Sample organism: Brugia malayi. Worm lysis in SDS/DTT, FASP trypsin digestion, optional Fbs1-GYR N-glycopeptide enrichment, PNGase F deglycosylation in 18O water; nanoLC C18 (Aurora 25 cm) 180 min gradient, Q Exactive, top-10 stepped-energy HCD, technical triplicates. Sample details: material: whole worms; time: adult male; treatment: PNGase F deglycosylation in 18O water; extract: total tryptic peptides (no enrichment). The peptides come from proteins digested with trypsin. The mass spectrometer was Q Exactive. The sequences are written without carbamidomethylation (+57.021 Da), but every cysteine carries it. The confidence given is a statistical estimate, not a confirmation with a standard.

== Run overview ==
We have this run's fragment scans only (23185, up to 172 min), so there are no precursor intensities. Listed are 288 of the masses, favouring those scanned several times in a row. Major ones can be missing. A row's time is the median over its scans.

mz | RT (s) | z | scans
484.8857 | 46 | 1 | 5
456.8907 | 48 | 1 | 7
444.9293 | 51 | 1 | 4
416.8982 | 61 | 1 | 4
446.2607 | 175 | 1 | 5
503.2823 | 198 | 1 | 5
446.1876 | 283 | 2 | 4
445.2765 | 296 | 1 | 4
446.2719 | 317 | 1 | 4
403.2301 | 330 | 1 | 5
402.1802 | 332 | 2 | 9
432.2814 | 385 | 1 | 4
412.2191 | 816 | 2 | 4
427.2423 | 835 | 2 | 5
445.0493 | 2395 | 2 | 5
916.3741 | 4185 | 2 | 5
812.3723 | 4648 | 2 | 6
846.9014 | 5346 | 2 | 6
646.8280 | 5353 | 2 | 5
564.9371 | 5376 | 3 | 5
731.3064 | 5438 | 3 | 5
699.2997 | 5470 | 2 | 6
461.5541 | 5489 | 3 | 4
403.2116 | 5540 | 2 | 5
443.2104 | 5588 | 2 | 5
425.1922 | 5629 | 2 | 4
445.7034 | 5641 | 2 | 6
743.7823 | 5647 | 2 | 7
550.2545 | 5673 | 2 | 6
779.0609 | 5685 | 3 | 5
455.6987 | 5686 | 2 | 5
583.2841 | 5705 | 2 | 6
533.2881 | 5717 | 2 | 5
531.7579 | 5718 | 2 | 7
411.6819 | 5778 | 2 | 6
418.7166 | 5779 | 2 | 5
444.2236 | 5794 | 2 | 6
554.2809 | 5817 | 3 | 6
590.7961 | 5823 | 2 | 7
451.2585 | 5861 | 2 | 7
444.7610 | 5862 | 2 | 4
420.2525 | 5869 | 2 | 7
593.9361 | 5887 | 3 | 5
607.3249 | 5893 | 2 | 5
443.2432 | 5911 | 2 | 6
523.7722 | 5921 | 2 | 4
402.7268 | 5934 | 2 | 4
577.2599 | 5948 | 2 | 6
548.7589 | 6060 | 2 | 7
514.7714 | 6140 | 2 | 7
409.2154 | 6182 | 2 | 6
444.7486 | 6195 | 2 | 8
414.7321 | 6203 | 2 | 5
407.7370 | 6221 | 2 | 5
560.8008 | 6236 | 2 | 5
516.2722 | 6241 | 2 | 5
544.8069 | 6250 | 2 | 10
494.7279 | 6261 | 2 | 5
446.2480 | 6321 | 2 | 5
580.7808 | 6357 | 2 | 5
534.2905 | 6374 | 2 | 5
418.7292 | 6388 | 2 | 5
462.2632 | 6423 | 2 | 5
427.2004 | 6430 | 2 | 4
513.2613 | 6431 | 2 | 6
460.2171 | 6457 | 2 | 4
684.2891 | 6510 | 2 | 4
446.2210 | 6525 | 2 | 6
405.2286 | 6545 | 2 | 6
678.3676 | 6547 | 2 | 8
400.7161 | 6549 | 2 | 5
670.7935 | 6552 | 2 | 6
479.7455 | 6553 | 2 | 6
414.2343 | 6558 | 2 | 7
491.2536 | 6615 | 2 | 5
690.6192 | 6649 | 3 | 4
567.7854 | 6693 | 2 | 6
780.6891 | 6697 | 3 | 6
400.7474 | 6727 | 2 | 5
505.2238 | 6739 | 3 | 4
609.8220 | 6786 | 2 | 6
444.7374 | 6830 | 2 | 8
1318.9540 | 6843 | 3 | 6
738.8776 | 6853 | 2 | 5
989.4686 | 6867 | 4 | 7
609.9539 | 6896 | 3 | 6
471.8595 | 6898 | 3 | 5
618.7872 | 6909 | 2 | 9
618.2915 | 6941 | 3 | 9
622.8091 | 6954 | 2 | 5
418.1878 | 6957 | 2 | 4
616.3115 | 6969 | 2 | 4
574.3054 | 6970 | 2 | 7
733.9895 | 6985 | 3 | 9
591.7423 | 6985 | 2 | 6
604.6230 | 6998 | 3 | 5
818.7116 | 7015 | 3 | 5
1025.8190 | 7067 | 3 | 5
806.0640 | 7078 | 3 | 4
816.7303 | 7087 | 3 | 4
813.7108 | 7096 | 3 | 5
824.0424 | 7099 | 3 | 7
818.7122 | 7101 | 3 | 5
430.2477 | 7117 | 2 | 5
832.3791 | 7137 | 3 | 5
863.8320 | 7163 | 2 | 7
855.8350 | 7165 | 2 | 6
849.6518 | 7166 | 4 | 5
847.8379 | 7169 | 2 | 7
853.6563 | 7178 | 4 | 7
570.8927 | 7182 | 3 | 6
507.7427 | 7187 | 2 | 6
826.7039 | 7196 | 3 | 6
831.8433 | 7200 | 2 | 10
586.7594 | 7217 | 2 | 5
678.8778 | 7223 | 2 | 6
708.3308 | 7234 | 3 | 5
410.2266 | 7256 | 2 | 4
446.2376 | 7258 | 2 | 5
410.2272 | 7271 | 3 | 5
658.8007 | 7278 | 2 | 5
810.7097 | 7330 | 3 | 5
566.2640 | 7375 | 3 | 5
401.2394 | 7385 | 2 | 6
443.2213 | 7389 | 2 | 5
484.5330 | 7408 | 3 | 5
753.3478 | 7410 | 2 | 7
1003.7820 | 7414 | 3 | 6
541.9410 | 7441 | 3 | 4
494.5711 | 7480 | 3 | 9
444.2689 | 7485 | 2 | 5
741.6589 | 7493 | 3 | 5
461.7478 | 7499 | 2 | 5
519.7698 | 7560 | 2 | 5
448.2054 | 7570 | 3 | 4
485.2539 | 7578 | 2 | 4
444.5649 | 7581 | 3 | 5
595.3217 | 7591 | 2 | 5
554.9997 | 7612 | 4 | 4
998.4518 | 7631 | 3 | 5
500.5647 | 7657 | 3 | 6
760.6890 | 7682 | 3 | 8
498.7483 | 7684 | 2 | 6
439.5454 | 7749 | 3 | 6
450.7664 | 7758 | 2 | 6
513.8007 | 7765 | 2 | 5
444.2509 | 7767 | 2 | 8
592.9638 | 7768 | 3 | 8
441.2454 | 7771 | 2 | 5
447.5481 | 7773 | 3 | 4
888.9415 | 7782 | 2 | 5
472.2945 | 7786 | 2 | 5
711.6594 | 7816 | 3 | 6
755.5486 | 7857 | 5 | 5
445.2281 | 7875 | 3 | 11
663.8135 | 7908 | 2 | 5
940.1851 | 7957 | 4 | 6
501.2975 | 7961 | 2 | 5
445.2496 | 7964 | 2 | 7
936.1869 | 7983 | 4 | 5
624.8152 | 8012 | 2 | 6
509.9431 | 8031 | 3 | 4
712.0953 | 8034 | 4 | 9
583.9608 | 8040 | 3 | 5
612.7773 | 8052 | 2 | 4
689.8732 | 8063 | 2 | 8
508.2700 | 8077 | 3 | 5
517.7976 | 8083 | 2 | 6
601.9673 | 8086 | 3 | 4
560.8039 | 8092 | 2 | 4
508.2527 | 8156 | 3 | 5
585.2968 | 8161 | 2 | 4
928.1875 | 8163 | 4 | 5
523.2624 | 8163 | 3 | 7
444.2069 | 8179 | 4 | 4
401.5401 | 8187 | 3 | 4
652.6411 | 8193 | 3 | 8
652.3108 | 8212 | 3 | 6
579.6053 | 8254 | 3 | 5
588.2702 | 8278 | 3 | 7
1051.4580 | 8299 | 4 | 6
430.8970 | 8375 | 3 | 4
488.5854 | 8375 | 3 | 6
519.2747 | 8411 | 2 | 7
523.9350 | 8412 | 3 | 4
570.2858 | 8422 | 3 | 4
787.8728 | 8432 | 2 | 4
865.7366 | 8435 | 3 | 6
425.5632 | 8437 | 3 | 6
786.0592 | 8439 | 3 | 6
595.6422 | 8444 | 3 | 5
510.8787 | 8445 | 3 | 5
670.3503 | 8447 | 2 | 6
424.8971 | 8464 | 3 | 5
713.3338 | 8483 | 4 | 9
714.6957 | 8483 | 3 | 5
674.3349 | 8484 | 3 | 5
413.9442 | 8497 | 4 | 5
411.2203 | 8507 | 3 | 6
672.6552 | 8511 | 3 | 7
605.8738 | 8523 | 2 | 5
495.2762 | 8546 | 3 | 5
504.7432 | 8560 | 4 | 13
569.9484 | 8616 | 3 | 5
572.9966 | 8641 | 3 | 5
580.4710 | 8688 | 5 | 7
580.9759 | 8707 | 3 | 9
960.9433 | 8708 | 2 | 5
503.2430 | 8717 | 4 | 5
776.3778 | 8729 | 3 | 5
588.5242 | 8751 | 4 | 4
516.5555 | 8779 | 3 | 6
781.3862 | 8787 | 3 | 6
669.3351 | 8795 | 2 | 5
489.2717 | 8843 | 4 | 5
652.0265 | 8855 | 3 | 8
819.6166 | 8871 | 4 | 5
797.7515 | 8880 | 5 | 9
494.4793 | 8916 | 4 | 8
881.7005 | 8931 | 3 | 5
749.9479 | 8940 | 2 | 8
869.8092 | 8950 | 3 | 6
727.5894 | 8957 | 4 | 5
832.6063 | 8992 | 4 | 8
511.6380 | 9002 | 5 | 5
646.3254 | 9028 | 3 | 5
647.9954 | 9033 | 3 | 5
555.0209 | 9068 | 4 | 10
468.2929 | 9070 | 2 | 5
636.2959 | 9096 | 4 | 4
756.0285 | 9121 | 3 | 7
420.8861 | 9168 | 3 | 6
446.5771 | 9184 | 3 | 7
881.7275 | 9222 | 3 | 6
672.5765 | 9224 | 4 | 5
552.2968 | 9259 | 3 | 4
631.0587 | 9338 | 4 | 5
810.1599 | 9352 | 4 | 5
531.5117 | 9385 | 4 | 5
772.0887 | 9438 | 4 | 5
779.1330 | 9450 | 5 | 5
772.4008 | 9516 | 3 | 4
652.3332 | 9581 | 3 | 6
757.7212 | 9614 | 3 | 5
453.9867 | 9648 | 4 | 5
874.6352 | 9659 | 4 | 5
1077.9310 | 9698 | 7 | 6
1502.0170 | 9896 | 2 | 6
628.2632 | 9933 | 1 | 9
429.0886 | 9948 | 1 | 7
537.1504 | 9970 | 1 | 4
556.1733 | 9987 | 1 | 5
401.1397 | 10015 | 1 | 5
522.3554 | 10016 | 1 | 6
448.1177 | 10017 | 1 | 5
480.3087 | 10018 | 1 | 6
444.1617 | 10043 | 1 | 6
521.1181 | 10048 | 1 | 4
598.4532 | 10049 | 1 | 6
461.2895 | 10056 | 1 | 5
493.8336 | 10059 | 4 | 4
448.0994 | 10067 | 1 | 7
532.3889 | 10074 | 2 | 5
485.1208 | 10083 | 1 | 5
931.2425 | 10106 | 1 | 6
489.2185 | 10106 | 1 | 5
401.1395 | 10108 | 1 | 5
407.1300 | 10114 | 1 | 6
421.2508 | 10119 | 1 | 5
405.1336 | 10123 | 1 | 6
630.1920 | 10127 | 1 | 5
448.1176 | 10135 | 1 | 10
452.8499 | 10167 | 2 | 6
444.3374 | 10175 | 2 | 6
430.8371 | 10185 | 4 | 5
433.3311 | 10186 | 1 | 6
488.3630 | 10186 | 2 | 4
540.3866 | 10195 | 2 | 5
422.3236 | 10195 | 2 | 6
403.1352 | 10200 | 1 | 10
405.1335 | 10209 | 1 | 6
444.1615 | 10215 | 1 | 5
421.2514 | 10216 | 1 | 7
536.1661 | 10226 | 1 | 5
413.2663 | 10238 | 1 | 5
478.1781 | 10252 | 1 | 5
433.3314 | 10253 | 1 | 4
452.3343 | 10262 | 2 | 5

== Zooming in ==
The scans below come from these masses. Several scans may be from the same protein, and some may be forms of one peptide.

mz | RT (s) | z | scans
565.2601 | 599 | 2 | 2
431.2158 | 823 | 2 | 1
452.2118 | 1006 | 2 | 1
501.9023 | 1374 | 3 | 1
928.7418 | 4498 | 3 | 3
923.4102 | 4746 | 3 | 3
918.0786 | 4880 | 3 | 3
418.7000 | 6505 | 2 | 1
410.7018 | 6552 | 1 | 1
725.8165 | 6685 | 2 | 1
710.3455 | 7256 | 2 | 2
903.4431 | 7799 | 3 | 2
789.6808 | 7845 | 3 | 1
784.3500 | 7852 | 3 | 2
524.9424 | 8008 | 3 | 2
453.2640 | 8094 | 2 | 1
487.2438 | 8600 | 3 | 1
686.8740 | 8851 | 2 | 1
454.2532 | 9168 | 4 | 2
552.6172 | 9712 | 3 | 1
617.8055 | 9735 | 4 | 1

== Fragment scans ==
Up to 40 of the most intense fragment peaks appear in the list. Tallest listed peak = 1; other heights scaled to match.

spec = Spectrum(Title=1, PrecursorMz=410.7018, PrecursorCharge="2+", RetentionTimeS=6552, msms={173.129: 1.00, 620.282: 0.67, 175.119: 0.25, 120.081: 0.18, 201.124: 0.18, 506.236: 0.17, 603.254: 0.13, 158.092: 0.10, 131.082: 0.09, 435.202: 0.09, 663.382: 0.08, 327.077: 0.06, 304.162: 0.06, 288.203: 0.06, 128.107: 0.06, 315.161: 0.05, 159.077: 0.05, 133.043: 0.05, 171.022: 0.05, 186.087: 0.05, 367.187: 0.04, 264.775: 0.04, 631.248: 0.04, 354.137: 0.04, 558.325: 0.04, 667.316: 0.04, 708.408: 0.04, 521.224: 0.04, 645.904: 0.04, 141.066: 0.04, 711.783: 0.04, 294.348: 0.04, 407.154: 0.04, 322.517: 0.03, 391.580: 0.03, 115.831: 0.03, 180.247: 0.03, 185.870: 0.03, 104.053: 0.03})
Peptide matches:
* SLNAMER, 0.99
From: Major antigen (Bma-lfi-1.2, A0A4E9EQ38)
Annotated peaks: 173.13 is a2; 620.28 is y5; 175.12 is y1; 201.12 is b2; 506.24 is y4; 603.25 is y5-NH3; 158.09 is y1-NH3; 435.20 is y3; 304.16 is y2; 186.09 is int(NA); 367.19 is y6^2+; 104.05 is imm M

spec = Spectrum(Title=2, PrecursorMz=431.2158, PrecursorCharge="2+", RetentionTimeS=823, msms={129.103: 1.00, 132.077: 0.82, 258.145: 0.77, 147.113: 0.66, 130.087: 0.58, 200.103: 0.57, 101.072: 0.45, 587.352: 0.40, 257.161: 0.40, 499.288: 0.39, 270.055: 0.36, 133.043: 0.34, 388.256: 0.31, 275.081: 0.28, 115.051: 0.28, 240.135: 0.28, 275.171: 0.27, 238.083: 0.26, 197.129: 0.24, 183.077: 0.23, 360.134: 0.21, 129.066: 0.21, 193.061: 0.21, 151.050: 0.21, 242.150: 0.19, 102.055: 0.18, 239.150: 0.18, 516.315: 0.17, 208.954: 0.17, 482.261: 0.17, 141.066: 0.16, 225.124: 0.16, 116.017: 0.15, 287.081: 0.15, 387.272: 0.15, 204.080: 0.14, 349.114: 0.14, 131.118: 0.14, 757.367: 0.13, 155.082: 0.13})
Peptide matches:
* NCAQLQK, 0.99
From: Major antigen (Bma-lfi-1.2, A0A4E9EQ38)
Annotated peaks: 129.10 is y1-H2O; 258.15 is y2-NH3; 147.11 is y1; 130.09 is y1-NH3; 101.07 is imm Q; 587.35 is y5; 257.16 is y2-H2O; 499.29 is y4-NH3; 133.04 is imm C(cam); 388.26 is y3; 275.08 is b2; 275.17 is y2; 360.13 is int(CAQ); 516.32 is y4

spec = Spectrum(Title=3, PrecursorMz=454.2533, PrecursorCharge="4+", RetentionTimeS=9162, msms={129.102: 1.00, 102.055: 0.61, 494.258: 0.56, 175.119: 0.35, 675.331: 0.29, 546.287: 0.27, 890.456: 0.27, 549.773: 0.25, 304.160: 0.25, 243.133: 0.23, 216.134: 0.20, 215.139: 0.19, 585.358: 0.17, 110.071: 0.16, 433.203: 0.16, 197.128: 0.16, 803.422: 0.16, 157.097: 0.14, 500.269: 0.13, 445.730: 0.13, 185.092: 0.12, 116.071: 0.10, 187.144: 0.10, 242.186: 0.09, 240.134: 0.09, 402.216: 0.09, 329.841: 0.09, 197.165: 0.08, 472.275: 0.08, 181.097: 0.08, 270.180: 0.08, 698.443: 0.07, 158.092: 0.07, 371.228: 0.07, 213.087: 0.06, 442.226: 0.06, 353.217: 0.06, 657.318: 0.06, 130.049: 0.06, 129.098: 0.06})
Peptide matches:
* IKIETLEPSKEIEER, 0.95
From: Major antigen (Bma-lfi-1.2, A0A4E9EQ38)
Annotated peaks: 102.06 is imm E; 494.26 is y8^2+; 175.12 is y1; 675.33 is y5; 546.29 is y4; 890.46 is y7; 549.77 is y9-H2O^2+; 304.16 is y2; 243.13 is int(IE); 216.13 is int(SK); 215.14 is int(TL); 585.36 is b5; 433.20 is y3; 197.13 is int(TL-H2O); 803.42 is y6; 157.10 is int(PS-CO); 500.27 is int(KEIE); 445.73 is y7^2+; 185.09 is int(PS); 187.14 is int(TL-CO); 242.19 is b2; 402.22 is y6^2+; 329.84 is y8^3+; 472.28 is int(KIET); 698.44 is b6; 158.09 is y1-NH3; 371.23 is int(KIE); 442.23 is int(EPSK); 353.22 is int(KIE-H2O); 657.32 is y5-H2O

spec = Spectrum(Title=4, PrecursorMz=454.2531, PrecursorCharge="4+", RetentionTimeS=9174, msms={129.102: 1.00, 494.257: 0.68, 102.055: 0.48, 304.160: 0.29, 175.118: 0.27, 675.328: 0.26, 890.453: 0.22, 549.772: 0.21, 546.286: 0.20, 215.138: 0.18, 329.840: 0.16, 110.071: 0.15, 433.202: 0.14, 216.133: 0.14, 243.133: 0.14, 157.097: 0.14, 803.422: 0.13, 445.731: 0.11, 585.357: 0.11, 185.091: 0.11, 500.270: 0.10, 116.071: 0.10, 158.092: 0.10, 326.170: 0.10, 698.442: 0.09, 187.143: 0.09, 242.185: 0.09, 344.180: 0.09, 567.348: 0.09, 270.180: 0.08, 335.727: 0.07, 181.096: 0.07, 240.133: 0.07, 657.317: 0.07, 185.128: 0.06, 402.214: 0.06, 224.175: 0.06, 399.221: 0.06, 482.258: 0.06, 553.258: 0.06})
The same precursor as scan 3 and at about the same time. Recurring here: scan 3's y4, y5, y6, y6^2+, y7, y7^2+, y8^2+ and y8^3+.
Peptide matches:
* IKIETLEPSKEIEER, 0.95
From: Major antigen (Bma-lfi-1.2, A0A4E9EQ38)
Annotated peaks: 494.26 is y8^2+; 102.06 is imm E; 304.16 is y2; 175.12 is y1; 675.33 is y5; 890.45 is y7; 549.77 is y9-H2O^2+; 546.29 is y4; 215.14 is int(TL); 329.84 is y8^3+; 433.20 is y3; 216.13 is int(SK); 243.13 is int(IE); 157.10 is int(PS-CO); 803.42 is y6; 445.73 is y7^2+; 585.36 is b5; 185.09 is int(PS); 500.27 is int(KEIE); 158.09 is y1-NH3; 326.17 is int(IET-H2O); 698.44 is b6; 187.14 is int(TL-CO); 242.19 is b2; 344.18 is int(IET); 567.35 is b5-H2O; 657.32 is y5-H2O; 402.21 is y6^2+; 224.18 is b2-H2O

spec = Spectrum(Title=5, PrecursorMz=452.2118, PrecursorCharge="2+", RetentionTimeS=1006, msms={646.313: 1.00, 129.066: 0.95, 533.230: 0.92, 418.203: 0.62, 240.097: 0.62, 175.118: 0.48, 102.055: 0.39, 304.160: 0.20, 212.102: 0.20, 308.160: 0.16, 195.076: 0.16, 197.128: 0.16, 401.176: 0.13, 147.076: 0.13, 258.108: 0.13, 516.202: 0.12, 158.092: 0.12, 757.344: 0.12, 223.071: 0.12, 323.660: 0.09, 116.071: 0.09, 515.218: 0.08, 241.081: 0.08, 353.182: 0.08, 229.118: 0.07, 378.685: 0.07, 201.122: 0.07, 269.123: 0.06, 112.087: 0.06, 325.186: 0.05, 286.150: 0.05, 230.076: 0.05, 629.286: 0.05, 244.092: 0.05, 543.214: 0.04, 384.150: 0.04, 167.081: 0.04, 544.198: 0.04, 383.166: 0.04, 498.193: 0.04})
Peptide matches:
* EQLDNER, 0.99
From: Major antigen (Bma-lfi-1.2, A0A4E9EQ38)
Annotated peaks: 646.31 is y5; 533.23 is y4; 418.20 is y3; 240.10 is b2-H2O; 175.12 is y1; 102.06 is a1; 304.16 is y2; 401.18 is y3-NH3; 258.11 is b2; 516.20 is y4-NH3; 158.09 is y1-NH3; 757.34 is y6-NH3; 323.66 is y5^2+; 515.22 is y4-H2O; 241.08 is b2-NH3; 353.18 is b3-H2O; 229.12 is int(LD); 378.69 is y6-H2O^2+; 201.12 is int(LD-CO); 112.09 is imm R-NH3; 286.15 is y2-H2O; 230.08 is int(DN); 629.29 is y5-NH3; 244.09 is int(NE)

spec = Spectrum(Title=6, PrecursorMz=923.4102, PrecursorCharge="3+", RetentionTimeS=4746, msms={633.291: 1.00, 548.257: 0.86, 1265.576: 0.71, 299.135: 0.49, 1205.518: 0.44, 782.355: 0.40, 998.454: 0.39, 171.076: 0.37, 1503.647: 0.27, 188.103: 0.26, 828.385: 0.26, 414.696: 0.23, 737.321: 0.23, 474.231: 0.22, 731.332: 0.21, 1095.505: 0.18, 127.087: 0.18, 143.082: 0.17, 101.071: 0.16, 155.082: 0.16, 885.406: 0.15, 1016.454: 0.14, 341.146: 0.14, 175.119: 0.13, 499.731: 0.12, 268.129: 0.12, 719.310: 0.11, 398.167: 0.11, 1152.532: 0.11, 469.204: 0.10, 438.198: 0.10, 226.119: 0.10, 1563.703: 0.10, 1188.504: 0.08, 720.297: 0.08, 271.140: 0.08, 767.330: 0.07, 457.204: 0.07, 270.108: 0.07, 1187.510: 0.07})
Peptide matches:
* GPQGPDGQPGADGAP[+15.9949]GQP[+15.9949]GPP[+15.9949]GPP[+15.9949]GSP[+15.9949]GER, 0.40
From: Bm3555 (Bm3555, A0A0H5SHN0), if the peptide is right
Annotated peaks: 633.29 is y13^2+; 548.26 is y11^2+; 1265.58 is y13; 299.14 is int(P[+15.9949]GQ); 1205.52 is b14; 782.36 is y16^2+; 998.45 is y10; 171.08 is int(P[+15.9949]G); 1503.65 is b17; 828.39 is y8; 414.70 is y8^2+; 737.32 is b8; 474.23 is y4; 731.33 is y7; 1095.51 is y11; 127.09 is a2; 143.08 is int(P[+15.9949]G-CO); 101.07 is imm Q; 155.08 is b2; 885.41 is y9; 1016.45 is y22^2+; 341.15 is int(PGAD); 175.12 is y1; 499.73 is y10^2+; 268.13 is int(P[+15.9949]GP); 719.31 is b8-H2O; 398.17 is int(QGPD); 1152.53 is y12; 469.20 is int(P[+15.9949]GQP[+15.9949]G); 438.20 is int(P[+15.9949]GPP[+15.9949]G); 226.12 is int(PQ); 1563.70 is y16; 1188.50 is b14-H2O isotope; 720.30 is b8-NH3; 457.20 is y4-NH3; 270.11 is int(GPD); 1187.51 is b14-H2O

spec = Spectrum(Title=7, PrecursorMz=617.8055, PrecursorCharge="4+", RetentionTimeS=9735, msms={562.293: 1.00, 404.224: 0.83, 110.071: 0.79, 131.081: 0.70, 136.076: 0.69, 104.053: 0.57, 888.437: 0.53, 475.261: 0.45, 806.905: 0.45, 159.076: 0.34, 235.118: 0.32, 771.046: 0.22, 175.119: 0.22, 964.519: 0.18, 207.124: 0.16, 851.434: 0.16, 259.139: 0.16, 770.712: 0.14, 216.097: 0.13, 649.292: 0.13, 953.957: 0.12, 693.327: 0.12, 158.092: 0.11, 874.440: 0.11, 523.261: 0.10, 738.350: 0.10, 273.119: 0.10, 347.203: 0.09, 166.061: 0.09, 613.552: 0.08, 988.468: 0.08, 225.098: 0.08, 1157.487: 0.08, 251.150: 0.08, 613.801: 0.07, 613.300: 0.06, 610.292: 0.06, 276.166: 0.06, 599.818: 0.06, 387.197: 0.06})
Peptide matches:
* SAGGIHSAGILPHLGEDYMSAGATR, 0.99
From: Major antigen (Bma-lfi-1.2, A0A4E9EQ38)
Annotated peaks: 562.29 is y6; 404.22 is y4; 110.07 is imm H; 131.08 is a2; 136.08 is imm Y; 104.05 is imm M; 888.44 is b18^2+; 475.26 is y5; 806.91 is b17^2+; 159.08 is b2; 235.12 is int(PH); 771.05 is y23^3+ isotope; 175.12 is y1; 964.52 is b11; 207.12 is int(PH-CO); 851.43 is b10; 259.14 is y2-NH3; 770.71 is y23^3+; 216.10 is b3; 649.29 is int(PHLGED); 953.96 is b19^2+; 693.33 is y7; 158.09 is y1-NH3; 523.26 is b6; 738.35 is b9; 273.12 is b4; 347.20 is y3; 613.55 is p-NH3^4+; 988.47 is b20-H2O^2+; 225.10 is int(HS); 1157.49 is y11; 251.15 is int(IH); 613.80 is p-NH3^4+ isotope; 613.30 is p-H2O^4+; 610.29 is b7; 276.17 is y2; 599.82 is b13^2+; 387.20 is y4-NH3

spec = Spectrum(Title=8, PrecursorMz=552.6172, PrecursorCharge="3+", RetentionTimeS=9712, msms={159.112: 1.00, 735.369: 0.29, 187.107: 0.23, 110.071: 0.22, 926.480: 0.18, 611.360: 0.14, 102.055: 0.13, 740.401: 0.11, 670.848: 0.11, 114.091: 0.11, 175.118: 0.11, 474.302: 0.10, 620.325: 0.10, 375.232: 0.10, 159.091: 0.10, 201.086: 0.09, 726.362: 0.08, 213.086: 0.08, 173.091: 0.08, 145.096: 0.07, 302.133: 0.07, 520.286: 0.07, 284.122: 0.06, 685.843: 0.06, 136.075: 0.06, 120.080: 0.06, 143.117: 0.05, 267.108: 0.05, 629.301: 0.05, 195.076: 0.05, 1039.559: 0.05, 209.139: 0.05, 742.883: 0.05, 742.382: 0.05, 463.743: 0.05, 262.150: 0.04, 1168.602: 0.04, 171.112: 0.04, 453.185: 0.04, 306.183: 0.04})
Peptide matches:
* SVETAELWEHVLSR, 0.99
From: ER membrane protein complex subunit 2 (bma-emc-2, A0A0J9Y751)
Annotated peaks: 159.11 is a2; 735.37 is y12^2+; 187.11 is b2; 110.07 is imm H; 926.48 is y7; 611.36 is y5; 102.06 is imm E; 740.40 is y6; 670.85 is y11^2+; 175.12 is y1; 474.30 is y4; 620.33 is y10^2+; 375.23 is y3; 159.09 is imm W; 201.09 is int(AE); 726.36 is y12-H2O^2+; 173.09 is int(TA); 145.10 is int(TA-CO); 302.13 is int(ETA); 520.29 is y8^2+; 284.12 is int(ETA-H2O); 267.11 is int(EH); 1039.56 is y8; 463.74 is y7^2+; 262.15 is y2; 1168.60 is y9; 453.19 is int(WEH); 306.18 is y5^2+

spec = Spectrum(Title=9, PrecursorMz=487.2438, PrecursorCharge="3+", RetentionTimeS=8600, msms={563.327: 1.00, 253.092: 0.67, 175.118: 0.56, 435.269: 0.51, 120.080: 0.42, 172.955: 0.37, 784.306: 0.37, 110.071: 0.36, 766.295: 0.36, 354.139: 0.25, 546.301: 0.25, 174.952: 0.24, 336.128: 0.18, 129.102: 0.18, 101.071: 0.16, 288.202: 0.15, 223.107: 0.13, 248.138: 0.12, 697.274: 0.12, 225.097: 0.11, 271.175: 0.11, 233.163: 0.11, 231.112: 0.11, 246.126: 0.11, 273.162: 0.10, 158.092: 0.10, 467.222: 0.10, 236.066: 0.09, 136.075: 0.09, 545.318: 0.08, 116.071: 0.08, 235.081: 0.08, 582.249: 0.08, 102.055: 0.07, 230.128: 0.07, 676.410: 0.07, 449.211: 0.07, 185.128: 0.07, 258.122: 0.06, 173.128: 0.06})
Peptide matches:
* DHTIDDSIQFIR, 0.99
From: Delta(3,5)-Delta(2,4)-dienoyl-CoA isomerase, mitochondrial (Bm6346, A0A1P6CEJ3)
Annotated peaks: 563.33 is y4; 253.09 is b2; 175.12 is y1; 435.27 is y3; 120.08 is imm F; 784.31 is b7; 110.07 is imm H; 766.30 is b7-H2O; 354.14 is b3; 546.30 is y4-NH3; 336.13 is b3-H2O; 101.07 is imm Q; 288.20 is y2; 697.27 is b6; 225.10 is a2; 271.18 is y2-NH3; 158.09 is y1-NH3; 467.22 is b4; 545.32 is y4-H2O; 235.08 is b2-H2O; 582.25 is b5; 676.41 is y5; 449.21 is b4-H2O

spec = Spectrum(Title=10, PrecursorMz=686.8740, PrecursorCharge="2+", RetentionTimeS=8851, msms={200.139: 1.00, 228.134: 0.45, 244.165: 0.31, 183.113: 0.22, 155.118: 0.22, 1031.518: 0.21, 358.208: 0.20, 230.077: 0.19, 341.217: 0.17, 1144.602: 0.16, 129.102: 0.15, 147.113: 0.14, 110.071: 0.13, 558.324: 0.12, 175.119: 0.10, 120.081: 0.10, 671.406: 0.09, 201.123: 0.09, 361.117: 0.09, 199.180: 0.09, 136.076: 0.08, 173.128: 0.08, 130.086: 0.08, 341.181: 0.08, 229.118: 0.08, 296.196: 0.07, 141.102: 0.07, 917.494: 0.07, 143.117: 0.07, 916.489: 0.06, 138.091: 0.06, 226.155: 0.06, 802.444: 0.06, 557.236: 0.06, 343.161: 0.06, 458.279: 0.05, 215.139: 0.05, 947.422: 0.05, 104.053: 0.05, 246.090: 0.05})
Peptide matches:
* NLIDNMLTVNPK selected as M+1, 0.90
From: Calcium/calmodulin-dependent protein kinase type II (bma-unc-43, A0A1I9GCA4)
Annotated peaks: 200.14 is a2; 228.13 is b2; 244.17 is y2; 183.11 is int(TV-H2O); 1031.52 is y9; 358.21 is y3; 230.08 is int(DN); 341.22 is b3; 1144.60 is y10; 129.10 is y1-H2O; 147.11 is y1; 558.32 is y5; 671.41 is y6; 201.12 is int(TV); 361.12 is int(DNM); 173.13 is int(TV-CO); 130.09 is y1-NH3; 341.18 is y3-NH3; 229.12 is int(ID); 917.49 is y8 isotope; 916.49 is y8; 226.16 is y2-H2O; 802.44 is y7; 343.16 is int(IDN); 215.14 is int(LT); 104.05 is imm M; 246.09 is int(NM)

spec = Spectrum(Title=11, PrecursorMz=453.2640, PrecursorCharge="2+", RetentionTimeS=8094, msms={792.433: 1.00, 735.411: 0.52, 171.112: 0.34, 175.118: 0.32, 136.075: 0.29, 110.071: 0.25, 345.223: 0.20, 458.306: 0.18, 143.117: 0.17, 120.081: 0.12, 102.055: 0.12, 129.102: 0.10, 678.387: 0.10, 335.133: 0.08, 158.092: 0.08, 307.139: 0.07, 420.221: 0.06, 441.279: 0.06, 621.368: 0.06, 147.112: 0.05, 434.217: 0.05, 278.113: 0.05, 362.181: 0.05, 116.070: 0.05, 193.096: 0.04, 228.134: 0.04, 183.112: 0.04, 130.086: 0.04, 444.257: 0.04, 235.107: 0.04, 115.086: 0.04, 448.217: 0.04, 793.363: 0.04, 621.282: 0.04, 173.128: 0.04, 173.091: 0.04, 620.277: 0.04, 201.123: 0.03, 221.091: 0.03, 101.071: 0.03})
Peptide matches:
* LGGGYLGLR, 0.99
From: Major antigen (Bma-lfi-1.2, A0A4E9EQ38)
Annotated peaks: 792.43 is y8; 735.41 is y7; 171.11 is b2; 175.12 is y1; 136.08 is imm Y; 345.22 is y3; 458.31 is y4; 143.12 is a2; 678.39 is y6; 335.13 is int(GGGY); 158.09 is y1-NH3; 420.22 is a5; 441.28 is y4-NH3; 621.37 is y5; 278.11 is int(GGY); 193.10 is int(GY-CO); 228.13 is b3; 444.26 is p-H2O^2+; 448.22 is b5; 221.09 is int(GY)

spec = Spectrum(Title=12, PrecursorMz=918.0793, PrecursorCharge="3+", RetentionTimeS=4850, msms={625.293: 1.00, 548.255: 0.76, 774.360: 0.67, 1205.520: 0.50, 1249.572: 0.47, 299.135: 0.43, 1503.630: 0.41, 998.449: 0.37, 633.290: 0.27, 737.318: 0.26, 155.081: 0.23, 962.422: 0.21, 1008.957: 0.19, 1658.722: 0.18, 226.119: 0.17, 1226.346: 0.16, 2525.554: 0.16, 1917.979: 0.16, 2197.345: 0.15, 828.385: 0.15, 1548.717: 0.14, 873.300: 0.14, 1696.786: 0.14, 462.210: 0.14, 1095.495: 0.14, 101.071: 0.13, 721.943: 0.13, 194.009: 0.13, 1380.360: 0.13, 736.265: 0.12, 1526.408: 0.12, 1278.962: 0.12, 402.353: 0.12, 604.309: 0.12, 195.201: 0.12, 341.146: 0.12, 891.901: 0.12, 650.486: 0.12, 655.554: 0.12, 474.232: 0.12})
Peptide matches:
* GPQGPDGQPGADGAP[+15.9949]GQPGPP[+15.9949]GPP[+15.9949]GSP[+15.9949]GER, 0.35
From: Bm3555 (Bm3555, A0A0H5SHN0), if the peptide is right
Annotated peaks: 625.29 is y13^2+; 548.26 is y11^2+; 774.36 is y16^2+; 1205.52 is b14; 1249.57 is y13; 299.14 is int(P[+15.9949]GQ); 1503.63 is b17; 998.45 is y10; 737.32 is b8; 155.08 is b2; 962.42 is b11; 1658.72 is y18-NH3; 226.12 is int(PQ); 828.39 is y8; 1095.50 is y11; 101.07 is imm Q; 341.15 is int(PGAD); 474.23 is y4

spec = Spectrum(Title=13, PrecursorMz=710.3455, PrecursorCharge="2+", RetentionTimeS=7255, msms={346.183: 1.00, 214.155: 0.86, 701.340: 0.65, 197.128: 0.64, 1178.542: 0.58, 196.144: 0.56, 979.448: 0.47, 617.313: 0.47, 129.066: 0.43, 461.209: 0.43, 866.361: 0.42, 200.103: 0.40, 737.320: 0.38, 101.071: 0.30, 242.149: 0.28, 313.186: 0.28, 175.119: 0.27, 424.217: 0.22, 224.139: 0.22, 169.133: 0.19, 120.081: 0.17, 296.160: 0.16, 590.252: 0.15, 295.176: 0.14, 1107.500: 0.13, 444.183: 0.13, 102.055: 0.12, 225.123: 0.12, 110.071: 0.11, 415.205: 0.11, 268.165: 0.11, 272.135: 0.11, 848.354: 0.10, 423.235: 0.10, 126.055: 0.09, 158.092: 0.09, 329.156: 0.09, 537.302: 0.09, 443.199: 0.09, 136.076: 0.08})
Peptide matches:
* QIAQLEFEN[+0.9840]GNR, 0.99
From: Major antigen (Bma-lfi-1.2, A0A4E9EQ38)
Annotated peaks: 346.18 is y3; 214.16 is a2; 701.34 is p-H2O^2+; 1178.54 is y10; 979.45 is y8; 461.21 is y4; 866.36 is y7; 200.10 is int(AQ); 737.32 is y6; 101.07 is a1; 242.15 is b2; 313.19 is b3; 175.12 is y1; 424.22 is b4-NH3; 224.14 is b2-H2O; 120.08 is imm F; 296.16 is b3-NH3; 590.25 is y5; 295.18 is b3-H2O; 1107.50 is y9; 444.18 is y4-NH3; 102.06 is imm E; 225.12 is b2-NH3; 272.14 is y2-NH3; 848.35 is y7-H2O; 423.24 is b4-H2O; 158.09 is y1-NH3; 329.16 is y3-NH3; 537.30 is b5-NH3; 443.20 is y4-H2O

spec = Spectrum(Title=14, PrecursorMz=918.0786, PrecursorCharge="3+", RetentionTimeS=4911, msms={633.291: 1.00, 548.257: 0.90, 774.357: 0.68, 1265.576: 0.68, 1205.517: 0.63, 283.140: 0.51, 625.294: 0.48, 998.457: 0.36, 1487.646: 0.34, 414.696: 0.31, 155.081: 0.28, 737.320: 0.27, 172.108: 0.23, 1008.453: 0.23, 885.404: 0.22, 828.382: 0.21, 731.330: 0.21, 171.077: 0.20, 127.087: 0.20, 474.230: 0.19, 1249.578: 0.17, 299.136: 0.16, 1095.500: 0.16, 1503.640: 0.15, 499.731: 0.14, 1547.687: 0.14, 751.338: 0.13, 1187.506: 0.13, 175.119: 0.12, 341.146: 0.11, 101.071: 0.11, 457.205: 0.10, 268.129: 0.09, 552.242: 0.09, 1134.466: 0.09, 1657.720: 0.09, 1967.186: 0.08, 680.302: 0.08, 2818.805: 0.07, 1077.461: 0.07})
Peptide matches:
* GPQGPDGQPGADGAPGQP[+15.9949]GPP[+15.9949]GPP[+15.9949]GSP[+15.9949]GER, 0.70
From: Bm3555 (Bm3555, A0A0H5SHN0), if the peptide is right
Annotated peaks: 633.29 is y13^2+; 548.26 is y11^2+; 774.36 is y16^2+; 1265.58 is y13; 1205.52 is b14; 283.14 is b3; 998.46 is y10; 1487.65 is b17; 414.70 is y8^2+; 155.08 is b2; 737.32 is b8; 1008.45 is y22^2+; 885.40 is y9; 828.38 is y8; 731.33 is y7; 171.08 is int(P[+15.9949]G); 127.09 is a2; 474.23 is y4; 299.14 is int(GQP[+15.9949]); 1095.50 is y11; 499.73 is y10^2+; 1187.51 is b14-H2O; 175.12 is y1; 341.15 is int(PGAD); 101.07 is imm Q; 457.21 is y4-NH3; 268.13 is int(P[+15.9949]GP); 552.24 is b6; 1657.72 is b19; 1077.46 is b12

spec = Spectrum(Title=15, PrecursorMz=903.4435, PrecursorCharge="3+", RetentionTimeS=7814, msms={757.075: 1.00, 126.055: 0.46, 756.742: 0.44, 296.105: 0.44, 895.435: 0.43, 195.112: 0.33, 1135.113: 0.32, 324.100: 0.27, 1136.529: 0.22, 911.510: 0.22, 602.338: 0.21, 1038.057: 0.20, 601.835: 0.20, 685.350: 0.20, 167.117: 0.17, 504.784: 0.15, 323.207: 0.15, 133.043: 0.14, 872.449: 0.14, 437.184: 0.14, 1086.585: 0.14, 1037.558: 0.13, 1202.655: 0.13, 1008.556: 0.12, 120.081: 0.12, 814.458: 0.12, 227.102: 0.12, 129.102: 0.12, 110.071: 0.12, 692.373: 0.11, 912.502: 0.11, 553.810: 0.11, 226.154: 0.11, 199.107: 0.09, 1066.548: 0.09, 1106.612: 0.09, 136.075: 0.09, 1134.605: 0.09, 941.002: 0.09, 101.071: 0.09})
Peptide matches:
* STFASNPLTPPLGTSTPTQYQDTQR, 0.60
From: Major antigen (Bma-lfi-1.2, A0A4E9EQ38), if the peptide is right
Annotated peaks: 895.44 is y16^2+; 1136.53 is y9; 120.08 is imm F; 136.08 is imm Y; 101.07 is imm Q
Probably co-isolated: CYIPPPPPPKPEEPPPPPPGPPPPR [z=3] - 324.10 is b2; 437.18 is b3; 814.46 is y8; 911.51 is y9; 1008.56 is y10

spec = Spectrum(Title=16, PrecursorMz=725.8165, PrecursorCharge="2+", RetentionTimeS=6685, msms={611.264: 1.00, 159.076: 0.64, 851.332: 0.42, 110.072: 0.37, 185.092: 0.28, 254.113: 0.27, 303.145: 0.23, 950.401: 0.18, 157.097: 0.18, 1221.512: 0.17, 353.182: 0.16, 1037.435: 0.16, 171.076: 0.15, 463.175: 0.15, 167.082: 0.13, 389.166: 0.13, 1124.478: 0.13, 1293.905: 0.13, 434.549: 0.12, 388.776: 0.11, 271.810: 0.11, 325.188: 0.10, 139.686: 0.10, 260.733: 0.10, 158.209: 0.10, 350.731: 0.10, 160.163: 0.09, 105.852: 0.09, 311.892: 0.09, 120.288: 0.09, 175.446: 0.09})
Peptide matches:
* TGAPSSVTTADCHF, 0.99
From: Calcium/calmodulin-dependent protein kinase type II (bma-unc-43, A0A1I9GCA4)
Annotated peaks: 611.26 is y11^2+; 159.08 is b2; 851.33 is y7; 110.07 is imm H; 185.09 is int(PS); 303.15 is y2; 950.40 is y8; 157.10 is int(PS-CO); 1221.51 is y11; 1037.44 is y9; 463.18 is y3; 167.08 is int(PS-H2O); 389.17 is int(TTAD)

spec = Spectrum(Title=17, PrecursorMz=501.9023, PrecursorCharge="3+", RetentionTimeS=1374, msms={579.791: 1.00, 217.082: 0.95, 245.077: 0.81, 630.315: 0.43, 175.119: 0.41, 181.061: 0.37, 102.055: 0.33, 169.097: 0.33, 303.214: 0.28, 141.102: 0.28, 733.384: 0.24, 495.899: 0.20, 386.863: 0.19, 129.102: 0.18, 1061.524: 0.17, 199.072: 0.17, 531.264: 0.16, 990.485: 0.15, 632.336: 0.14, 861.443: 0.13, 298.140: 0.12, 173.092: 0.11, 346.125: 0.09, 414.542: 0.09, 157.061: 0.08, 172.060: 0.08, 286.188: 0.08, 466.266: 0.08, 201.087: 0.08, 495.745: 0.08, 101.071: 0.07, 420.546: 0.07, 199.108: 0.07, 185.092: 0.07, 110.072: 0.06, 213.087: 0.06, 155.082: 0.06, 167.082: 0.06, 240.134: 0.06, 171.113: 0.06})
Peptide matches: unidentified

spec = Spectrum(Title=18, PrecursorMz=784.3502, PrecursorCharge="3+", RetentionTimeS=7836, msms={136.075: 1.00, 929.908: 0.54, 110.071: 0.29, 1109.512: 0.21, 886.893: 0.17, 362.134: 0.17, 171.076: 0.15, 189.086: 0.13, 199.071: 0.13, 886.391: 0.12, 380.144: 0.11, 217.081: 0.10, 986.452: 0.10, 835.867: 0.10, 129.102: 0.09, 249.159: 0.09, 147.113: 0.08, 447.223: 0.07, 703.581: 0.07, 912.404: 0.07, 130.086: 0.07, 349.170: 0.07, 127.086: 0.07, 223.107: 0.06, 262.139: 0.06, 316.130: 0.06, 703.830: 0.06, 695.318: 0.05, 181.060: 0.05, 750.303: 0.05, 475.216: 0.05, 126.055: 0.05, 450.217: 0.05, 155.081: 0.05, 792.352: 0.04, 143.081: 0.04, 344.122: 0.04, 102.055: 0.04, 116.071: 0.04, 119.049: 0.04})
Peptide matches:
* ESYISTSSSYHPSMVGSTTSDK, 0.99
From: Major antigen (Bma-lfi-1.2, A0A4E9EQ38)
Annotated peaks: 136.08 is imm Y; 929.91 is y18^2+; 110.07 is imm H; 1109.51 is y11; 886.89 is y17^2+ isotope; 362.13 is b3-H2O; 189.09 is a2; 199.07 is b2-H2O; 886.39 is y17^2+; 380.14 is b3; 217.08 is b2; 986.45 is y19^2+; 835.87 is y16^2+; 129.10 is y1-H2O; 147.11 is y1; 130.09 is y1-NH3; 349.17 is y3; 262.14 is y2; 316.13 is int(PSM); 695.32 is y7; 475.22 is b4-H2O; 450.22 is y4; 792.35 is y15^2+; 102.06 is a1

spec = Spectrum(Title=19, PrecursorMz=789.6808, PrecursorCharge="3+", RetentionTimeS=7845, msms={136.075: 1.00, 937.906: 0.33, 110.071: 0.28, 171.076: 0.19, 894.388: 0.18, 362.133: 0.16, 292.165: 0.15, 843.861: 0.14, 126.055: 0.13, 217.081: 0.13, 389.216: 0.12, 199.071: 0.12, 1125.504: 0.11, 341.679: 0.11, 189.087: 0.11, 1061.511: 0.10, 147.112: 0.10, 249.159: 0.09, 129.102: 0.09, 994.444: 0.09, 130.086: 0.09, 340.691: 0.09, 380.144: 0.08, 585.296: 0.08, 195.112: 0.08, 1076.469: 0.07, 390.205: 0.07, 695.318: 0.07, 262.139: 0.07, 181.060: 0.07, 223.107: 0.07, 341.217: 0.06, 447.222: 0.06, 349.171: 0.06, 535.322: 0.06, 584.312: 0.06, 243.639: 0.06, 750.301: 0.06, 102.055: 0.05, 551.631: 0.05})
Compared with scan 18, this peptide measures about 15.99 Da heavier. Recurring here: scan 18's b2, b3, y1, y2, y3 and y7. Moved by the same mass, divided by the ion's charge: that scan's y11 to 1125.50, y16^2+ to 843.86, y17^2+ to 894.39, y18^2+ to 937.91, y19^2+ to 994.44.
Peptide matches:
* ESYISTSSSYHPSM[+15.9949]VGSTTSDK, 0.90
From: Major antigen (Bma-lfi-1.2, A0A4E9EQ38)
Annotated peaks: 136.08 is imm Y; 937.91 is y18^2+; 110.07 is imm H; 894.39 is y17^2+; 362.13 is b3-H2O; 843.86 is y16^2+; 217.08 is b2; 199.07 is b2-H2O; 1125.50 is y11; 189.09 is a2; 1061.51 is y11-CH4SO; 147.11 is y1; 129.10 is y1-H2O; 994.44 is y19^2+; 130.09 is y1-NH3; 380.14 is b3; 695.32 is y7; 262.14 is y2; 349.17 is y3; 102.06 is a1

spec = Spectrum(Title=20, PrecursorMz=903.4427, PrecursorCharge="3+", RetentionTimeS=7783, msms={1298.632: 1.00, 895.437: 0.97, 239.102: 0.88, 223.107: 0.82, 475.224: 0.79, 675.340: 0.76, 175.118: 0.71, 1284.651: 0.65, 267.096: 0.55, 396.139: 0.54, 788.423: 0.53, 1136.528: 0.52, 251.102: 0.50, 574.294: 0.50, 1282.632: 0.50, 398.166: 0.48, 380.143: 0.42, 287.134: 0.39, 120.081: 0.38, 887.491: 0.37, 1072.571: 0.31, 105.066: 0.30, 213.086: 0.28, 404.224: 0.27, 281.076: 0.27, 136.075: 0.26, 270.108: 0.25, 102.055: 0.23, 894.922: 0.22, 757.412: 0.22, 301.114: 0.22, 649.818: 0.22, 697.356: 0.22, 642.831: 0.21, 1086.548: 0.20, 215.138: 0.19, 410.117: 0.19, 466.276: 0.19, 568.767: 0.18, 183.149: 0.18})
Peptide matches:
* STFASNPLTPPLGTSTPTQYQDTQR, 0.60
From: Major antigen (Bma-lfi-1.2, A0A4E9EQ38), if the peptide is right
Annotated peaks: 895.44 is y16^2+; 175.12 is y1; 1136.53 is y9; 120.08 is imm F; 404.22 is y3; 136.08 is imm Y; 568.77 is y9^2+

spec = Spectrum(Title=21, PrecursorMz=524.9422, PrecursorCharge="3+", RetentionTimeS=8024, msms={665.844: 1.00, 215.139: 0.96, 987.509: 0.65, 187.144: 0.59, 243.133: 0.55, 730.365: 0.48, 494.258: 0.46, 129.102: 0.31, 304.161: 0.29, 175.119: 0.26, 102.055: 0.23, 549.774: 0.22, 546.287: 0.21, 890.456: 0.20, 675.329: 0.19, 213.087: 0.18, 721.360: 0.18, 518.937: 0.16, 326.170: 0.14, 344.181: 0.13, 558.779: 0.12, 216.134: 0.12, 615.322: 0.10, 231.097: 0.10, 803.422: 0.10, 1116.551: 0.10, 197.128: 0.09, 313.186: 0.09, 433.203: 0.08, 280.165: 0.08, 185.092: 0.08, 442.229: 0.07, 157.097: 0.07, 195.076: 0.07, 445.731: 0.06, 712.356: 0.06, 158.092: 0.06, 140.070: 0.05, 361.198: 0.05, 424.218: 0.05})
Relative to scan 4, this peptide measures about 241.18 Da lighter. The peaks in common include that scan's y2, y3, y4, y5, y6, y7, y7^2+ and y8^2+. Shifted by that mass: that scan's b5 to 344.18 (b3 here).
Peptide matches:
* IETLEPSKEIEER, 0.99
From: Major antigen (Bma-lfi-1.2, A0A4E9EQ38)
Annotated peaks: 665.84 is y11^2+; 215.14 is a2; 987.51 is y8; 243.13 is b2; 730.37 is y12^2+; 494.26 is y8^2+; 304.16 is y2; 175.12 is y1; 102.06 is imm E; 549.77 is y9-H2O^2+; 546.29 is y4; 890.46 is y7; 675.33 is y5; 213.09 is int(ET-H2O); 721.36 is y12-H2O^2+; 518.94 is p-H2O^3+; 326.17 is b3-H2O; 344.18 is b3; 558.78 is y9^2+; 216.13 is int(SK); 615.32 is y10^2+; 231.10 is int(ET); 803.42 is y6; 1116.55 is y9; 313.19 is int(PSK); 433.20 is y3; 185.09 is int(PS); 442.23 is int(EPSK); 157.10 is int(PS-CO); 445.73 is y7^2+; 158.09 is y1-NH3

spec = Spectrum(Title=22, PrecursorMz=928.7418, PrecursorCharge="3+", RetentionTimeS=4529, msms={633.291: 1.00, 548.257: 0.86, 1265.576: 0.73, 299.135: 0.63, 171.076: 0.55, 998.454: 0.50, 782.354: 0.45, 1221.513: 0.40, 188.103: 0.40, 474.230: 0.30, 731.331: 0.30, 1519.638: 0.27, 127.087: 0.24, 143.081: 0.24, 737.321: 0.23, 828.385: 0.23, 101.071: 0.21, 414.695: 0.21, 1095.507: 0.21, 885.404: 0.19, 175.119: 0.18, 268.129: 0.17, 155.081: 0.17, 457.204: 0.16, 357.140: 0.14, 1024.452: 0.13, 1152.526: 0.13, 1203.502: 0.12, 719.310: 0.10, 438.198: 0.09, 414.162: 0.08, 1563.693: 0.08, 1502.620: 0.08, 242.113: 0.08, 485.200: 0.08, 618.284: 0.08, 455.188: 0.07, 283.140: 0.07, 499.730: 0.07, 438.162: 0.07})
Peptide matches:
* GPQGPDGQP[+15.9949]GADGAP[+15.9949]GQP[+15.9949]GPP[+15.9949]GPP[+15.9949]GSP[+15.9949]GER, 0.35
From: Bm3555 (Bm3555, A0A0H5SHN0), if the peptide is right
Annotated peaks: 633.29 is y13^2+; 548.26 is y11^2+; 1265.58 is y13; 299.14 is int(GQP[+15.9949]); 171.08 is int(P[+15.9949]G); 998.45 is y10; 782.35 is y16^2+; 1221.51 is b14; 474.23 is y4; 731.33 is y7; 1519.64 is b17; 127.09 is a2; 143.08 is int(P[+15.9949]G-CO); 737.32 is b8; 828.39 is y8; 101.07 is imm Q; 414.70 is y8^2+; 1095.51 is y11; 885.40 is y9; 175.12 is y1; 268.13 is int(P[+15.9949]GP); 155.08 is b2; 457.20 is y4-NH3; 357.14 is int(P[+15.9949]GAD); 1024.45 is y22^2+; 1152.53 is y12; 1203.50 is b14-H2O; 719.31 is b8-H2O; 438.20 is int(P[+15.9949]GPP[+15.9949]G); 414.16 is int(DGQP[+15.9949]); 1563.69 is y16; 1502.62 is b17-NH3; 242.11 is int(QP[+15.9949]); 485.20 is int(P[+15.9949]GADGA); 618.28 is y6; 283.14 is b3; 499.73 is y10^2+

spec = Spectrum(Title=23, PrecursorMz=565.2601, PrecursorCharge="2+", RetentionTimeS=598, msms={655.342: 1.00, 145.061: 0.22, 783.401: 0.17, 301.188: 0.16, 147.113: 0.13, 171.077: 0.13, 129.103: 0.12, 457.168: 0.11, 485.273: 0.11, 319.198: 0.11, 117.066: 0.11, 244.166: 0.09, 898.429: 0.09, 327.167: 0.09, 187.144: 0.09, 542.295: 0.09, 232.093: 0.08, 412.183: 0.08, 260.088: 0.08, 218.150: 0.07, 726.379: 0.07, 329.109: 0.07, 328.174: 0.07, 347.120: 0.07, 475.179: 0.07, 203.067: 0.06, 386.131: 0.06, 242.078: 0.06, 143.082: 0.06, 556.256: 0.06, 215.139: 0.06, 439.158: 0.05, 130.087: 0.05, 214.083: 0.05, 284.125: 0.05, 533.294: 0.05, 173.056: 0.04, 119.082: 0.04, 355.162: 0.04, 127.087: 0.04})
Peptide matches:
* SGSDGAP[+15.9949]GP[+15.9949]AGPK, 0.75
From: Bm3555 (Bm3555, A0A0H5SHN0), if the peptide is right
Annotated peaks: 655.34 is y7; 145.06 is b2; 783.40 is y9; 301.19 is y3; 147.11 is y1; 171.08 is int(P[+15.9949]G); 129.10 is y1-H2O; 457.17 is b6-H2O; 485.27 is y5; 117.07 is a2; 244.17 is y2; 898.43 is y10; 542.30 is y6; 232.09 is b3; 412.18 is int(P[+15.9949]GP[+15.9949]AG); 260.09 is int(GSD); 726.38 is y8; 329.11 is b4-H2O; 328.17 is y7^2+; 347.12 is b4; 475.18 is b6; 203.07 is int(SD); 386.13 is b5-H2O; 242.08 is int(GSD-H2O); 143.08 is int(P[+15.9949]G-CO); 556.26 is p-H2O^2+; 130.09 is y1-NH3; 214.08 is b3-H2O; 284.13 is int(P[+15.9949]GP[+15.9949]); 173.06 is int(DG); 355.16 is int(AP[+15.9949]GP[+15.9949])

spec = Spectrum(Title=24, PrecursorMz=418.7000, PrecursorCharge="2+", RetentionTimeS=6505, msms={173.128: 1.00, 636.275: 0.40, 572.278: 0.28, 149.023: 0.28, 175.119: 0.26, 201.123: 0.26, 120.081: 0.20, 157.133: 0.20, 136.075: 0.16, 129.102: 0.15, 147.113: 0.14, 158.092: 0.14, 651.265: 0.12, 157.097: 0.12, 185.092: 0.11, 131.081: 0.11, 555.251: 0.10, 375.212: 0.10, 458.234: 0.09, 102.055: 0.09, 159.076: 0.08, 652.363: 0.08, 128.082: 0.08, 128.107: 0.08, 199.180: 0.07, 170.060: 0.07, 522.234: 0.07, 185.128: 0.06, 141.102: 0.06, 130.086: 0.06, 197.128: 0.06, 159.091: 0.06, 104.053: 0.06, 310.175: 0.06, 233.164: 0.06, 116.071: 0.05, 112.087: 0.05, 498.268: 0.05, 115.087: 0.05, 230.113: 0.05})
Compared with scan 1, the neutral mass is about 16.00 Da heavier. The peaks in common include scan 1's b2 and y1. Moved by the same mass: that scan's y4 to 522.23, y5 to 636.28.
Peptide matches:
* SLNAM[+15.9949]ER, 0.95
From: Major antigen (Bma-lfi-1.2, A0A4E9EQ38)
Annotated peaks: 173.13 is a2; 636.28 is y5; 572.28 is y5-CH4SO; 175.12 is y1; 201.12 is b2; 158.09 is y1-NH3; 458.23 is y4-CH4SO; 102.06 is imm E; 522.23 is y4; 104.05 is imm M; 112.09 is imm R-NH3

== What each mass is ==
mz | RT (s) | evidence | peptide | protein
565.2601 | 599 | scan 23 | SGSDGAP[+15.9949]GP[+15.9949]AGPK (uncertain) | Bm3555 (A0A0H5SHN0), if the peptide is right
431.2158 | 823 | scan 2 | NCAQLQK | Bma-lfi-1.2
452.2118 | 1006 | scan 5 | EQLDNER | Bma-lfi-1.2
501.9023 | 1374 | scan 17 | unlabelled | -
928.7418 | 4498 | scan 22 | GPQGPDGQP[+15.9949]GADGAP[+15.9949]GQP[+15.9949]GPP[+15.9949]GPP[+15.9949]GSP[+15.9949]GER (only a guess) | Bm3555 (A0A0H5SHN0), if the peptide is right
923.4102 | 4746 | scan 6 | GPQGPDGQPGADGAP[+15.9949]GQP[+15.9949]GPP[+15.9949]GPP[+15.9949]GSP[+15.9949]GER (only a guess) | Bm3555 (A0A0H5SHN0), if the peptide is right
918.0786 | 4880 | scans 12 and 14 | GPQGPDGQPGADGAPGQP[+15.9949]GPP[+15.9949]GPP[+15.9949]GSP[+15.9949]GER (uncertain) | Bm3555 (A0A0H5SHN0), if the peptide is right
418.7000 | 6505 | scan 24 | SLNAM[+15.9949]ER | Bma-lfi-1.2
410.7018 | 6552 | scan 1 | SLNAMER | Bma-lfi-1.2
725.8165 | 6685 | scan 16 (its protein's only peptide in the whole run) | TGAPSSVTTADCHF | bma-unc-43 (rests on one peptide)
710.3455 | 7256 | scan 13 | QIAQLEFEN[+0.9840]GNR | Bma-lfi-1.2
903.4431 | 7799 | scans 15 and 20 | STFASNPLTPPLGTSTPTQYQDTQR (uncertain) | Bma-lfi-1.2, if the peptide is right
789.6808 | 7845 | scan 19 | ESYISTSSSYHPSM[+15.9949]VGSTTSDK | Bma-lfi-1.2
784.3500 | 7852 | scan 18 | ESYISTSSSYHPSMVGSTTSDK | Bma-lfi-1.2
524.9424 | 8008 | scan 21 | IETLEPSKEIEER | Bma-lfi-1.2
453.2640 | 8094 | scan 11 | LGGGYLGLR | Bma-lfi-1.2
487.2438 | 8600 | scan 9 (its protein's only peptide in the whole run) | DHTIDDSIQFIR | Delta(3,5)-Delta(2,4)-dienoyl-CoA isomerase, mitochondrial (A0A1P6CEJ3) (rests on one peptide)
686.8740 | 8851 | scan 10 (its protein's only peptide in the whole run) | NLIDNMLTVNPK selected as M+1 | bma-unc-43 (rests on one peptide)
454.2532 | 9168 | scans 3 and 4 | IKIETLEPSKEIEER | Bma-lfi-1.2
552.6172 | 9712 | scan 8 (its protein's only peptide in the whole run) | SVETAELWEHVLSR | bma-emc-2 (rests on one peptide)
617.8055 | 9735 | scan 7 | SAGGIHSAGILPHLGEDYMSAGATR | Bma-lfi-1.2

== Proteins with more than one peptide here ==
- Scans 1, 2, 3, 4, 5, 7, 11, 13, 18, 19, 21 and 24: 9 peptides of Major antigen (Bma-lfi-1.2, A0A4E9EQ38). These scans cover residues 1939-1945, 1953-1971, 2024-2030, 2048-2081 and 2110-2146 of its 2163 residues. Scans 15 and 20 may belong here too.
- Scans 10 and 16: 2 peptides of Calcium/calmodulin-dependent protein kinase type II (bma-unc-43, A0A1I9GCA4). These scans cover residues 255-266 and 518-531 of its 531 residues.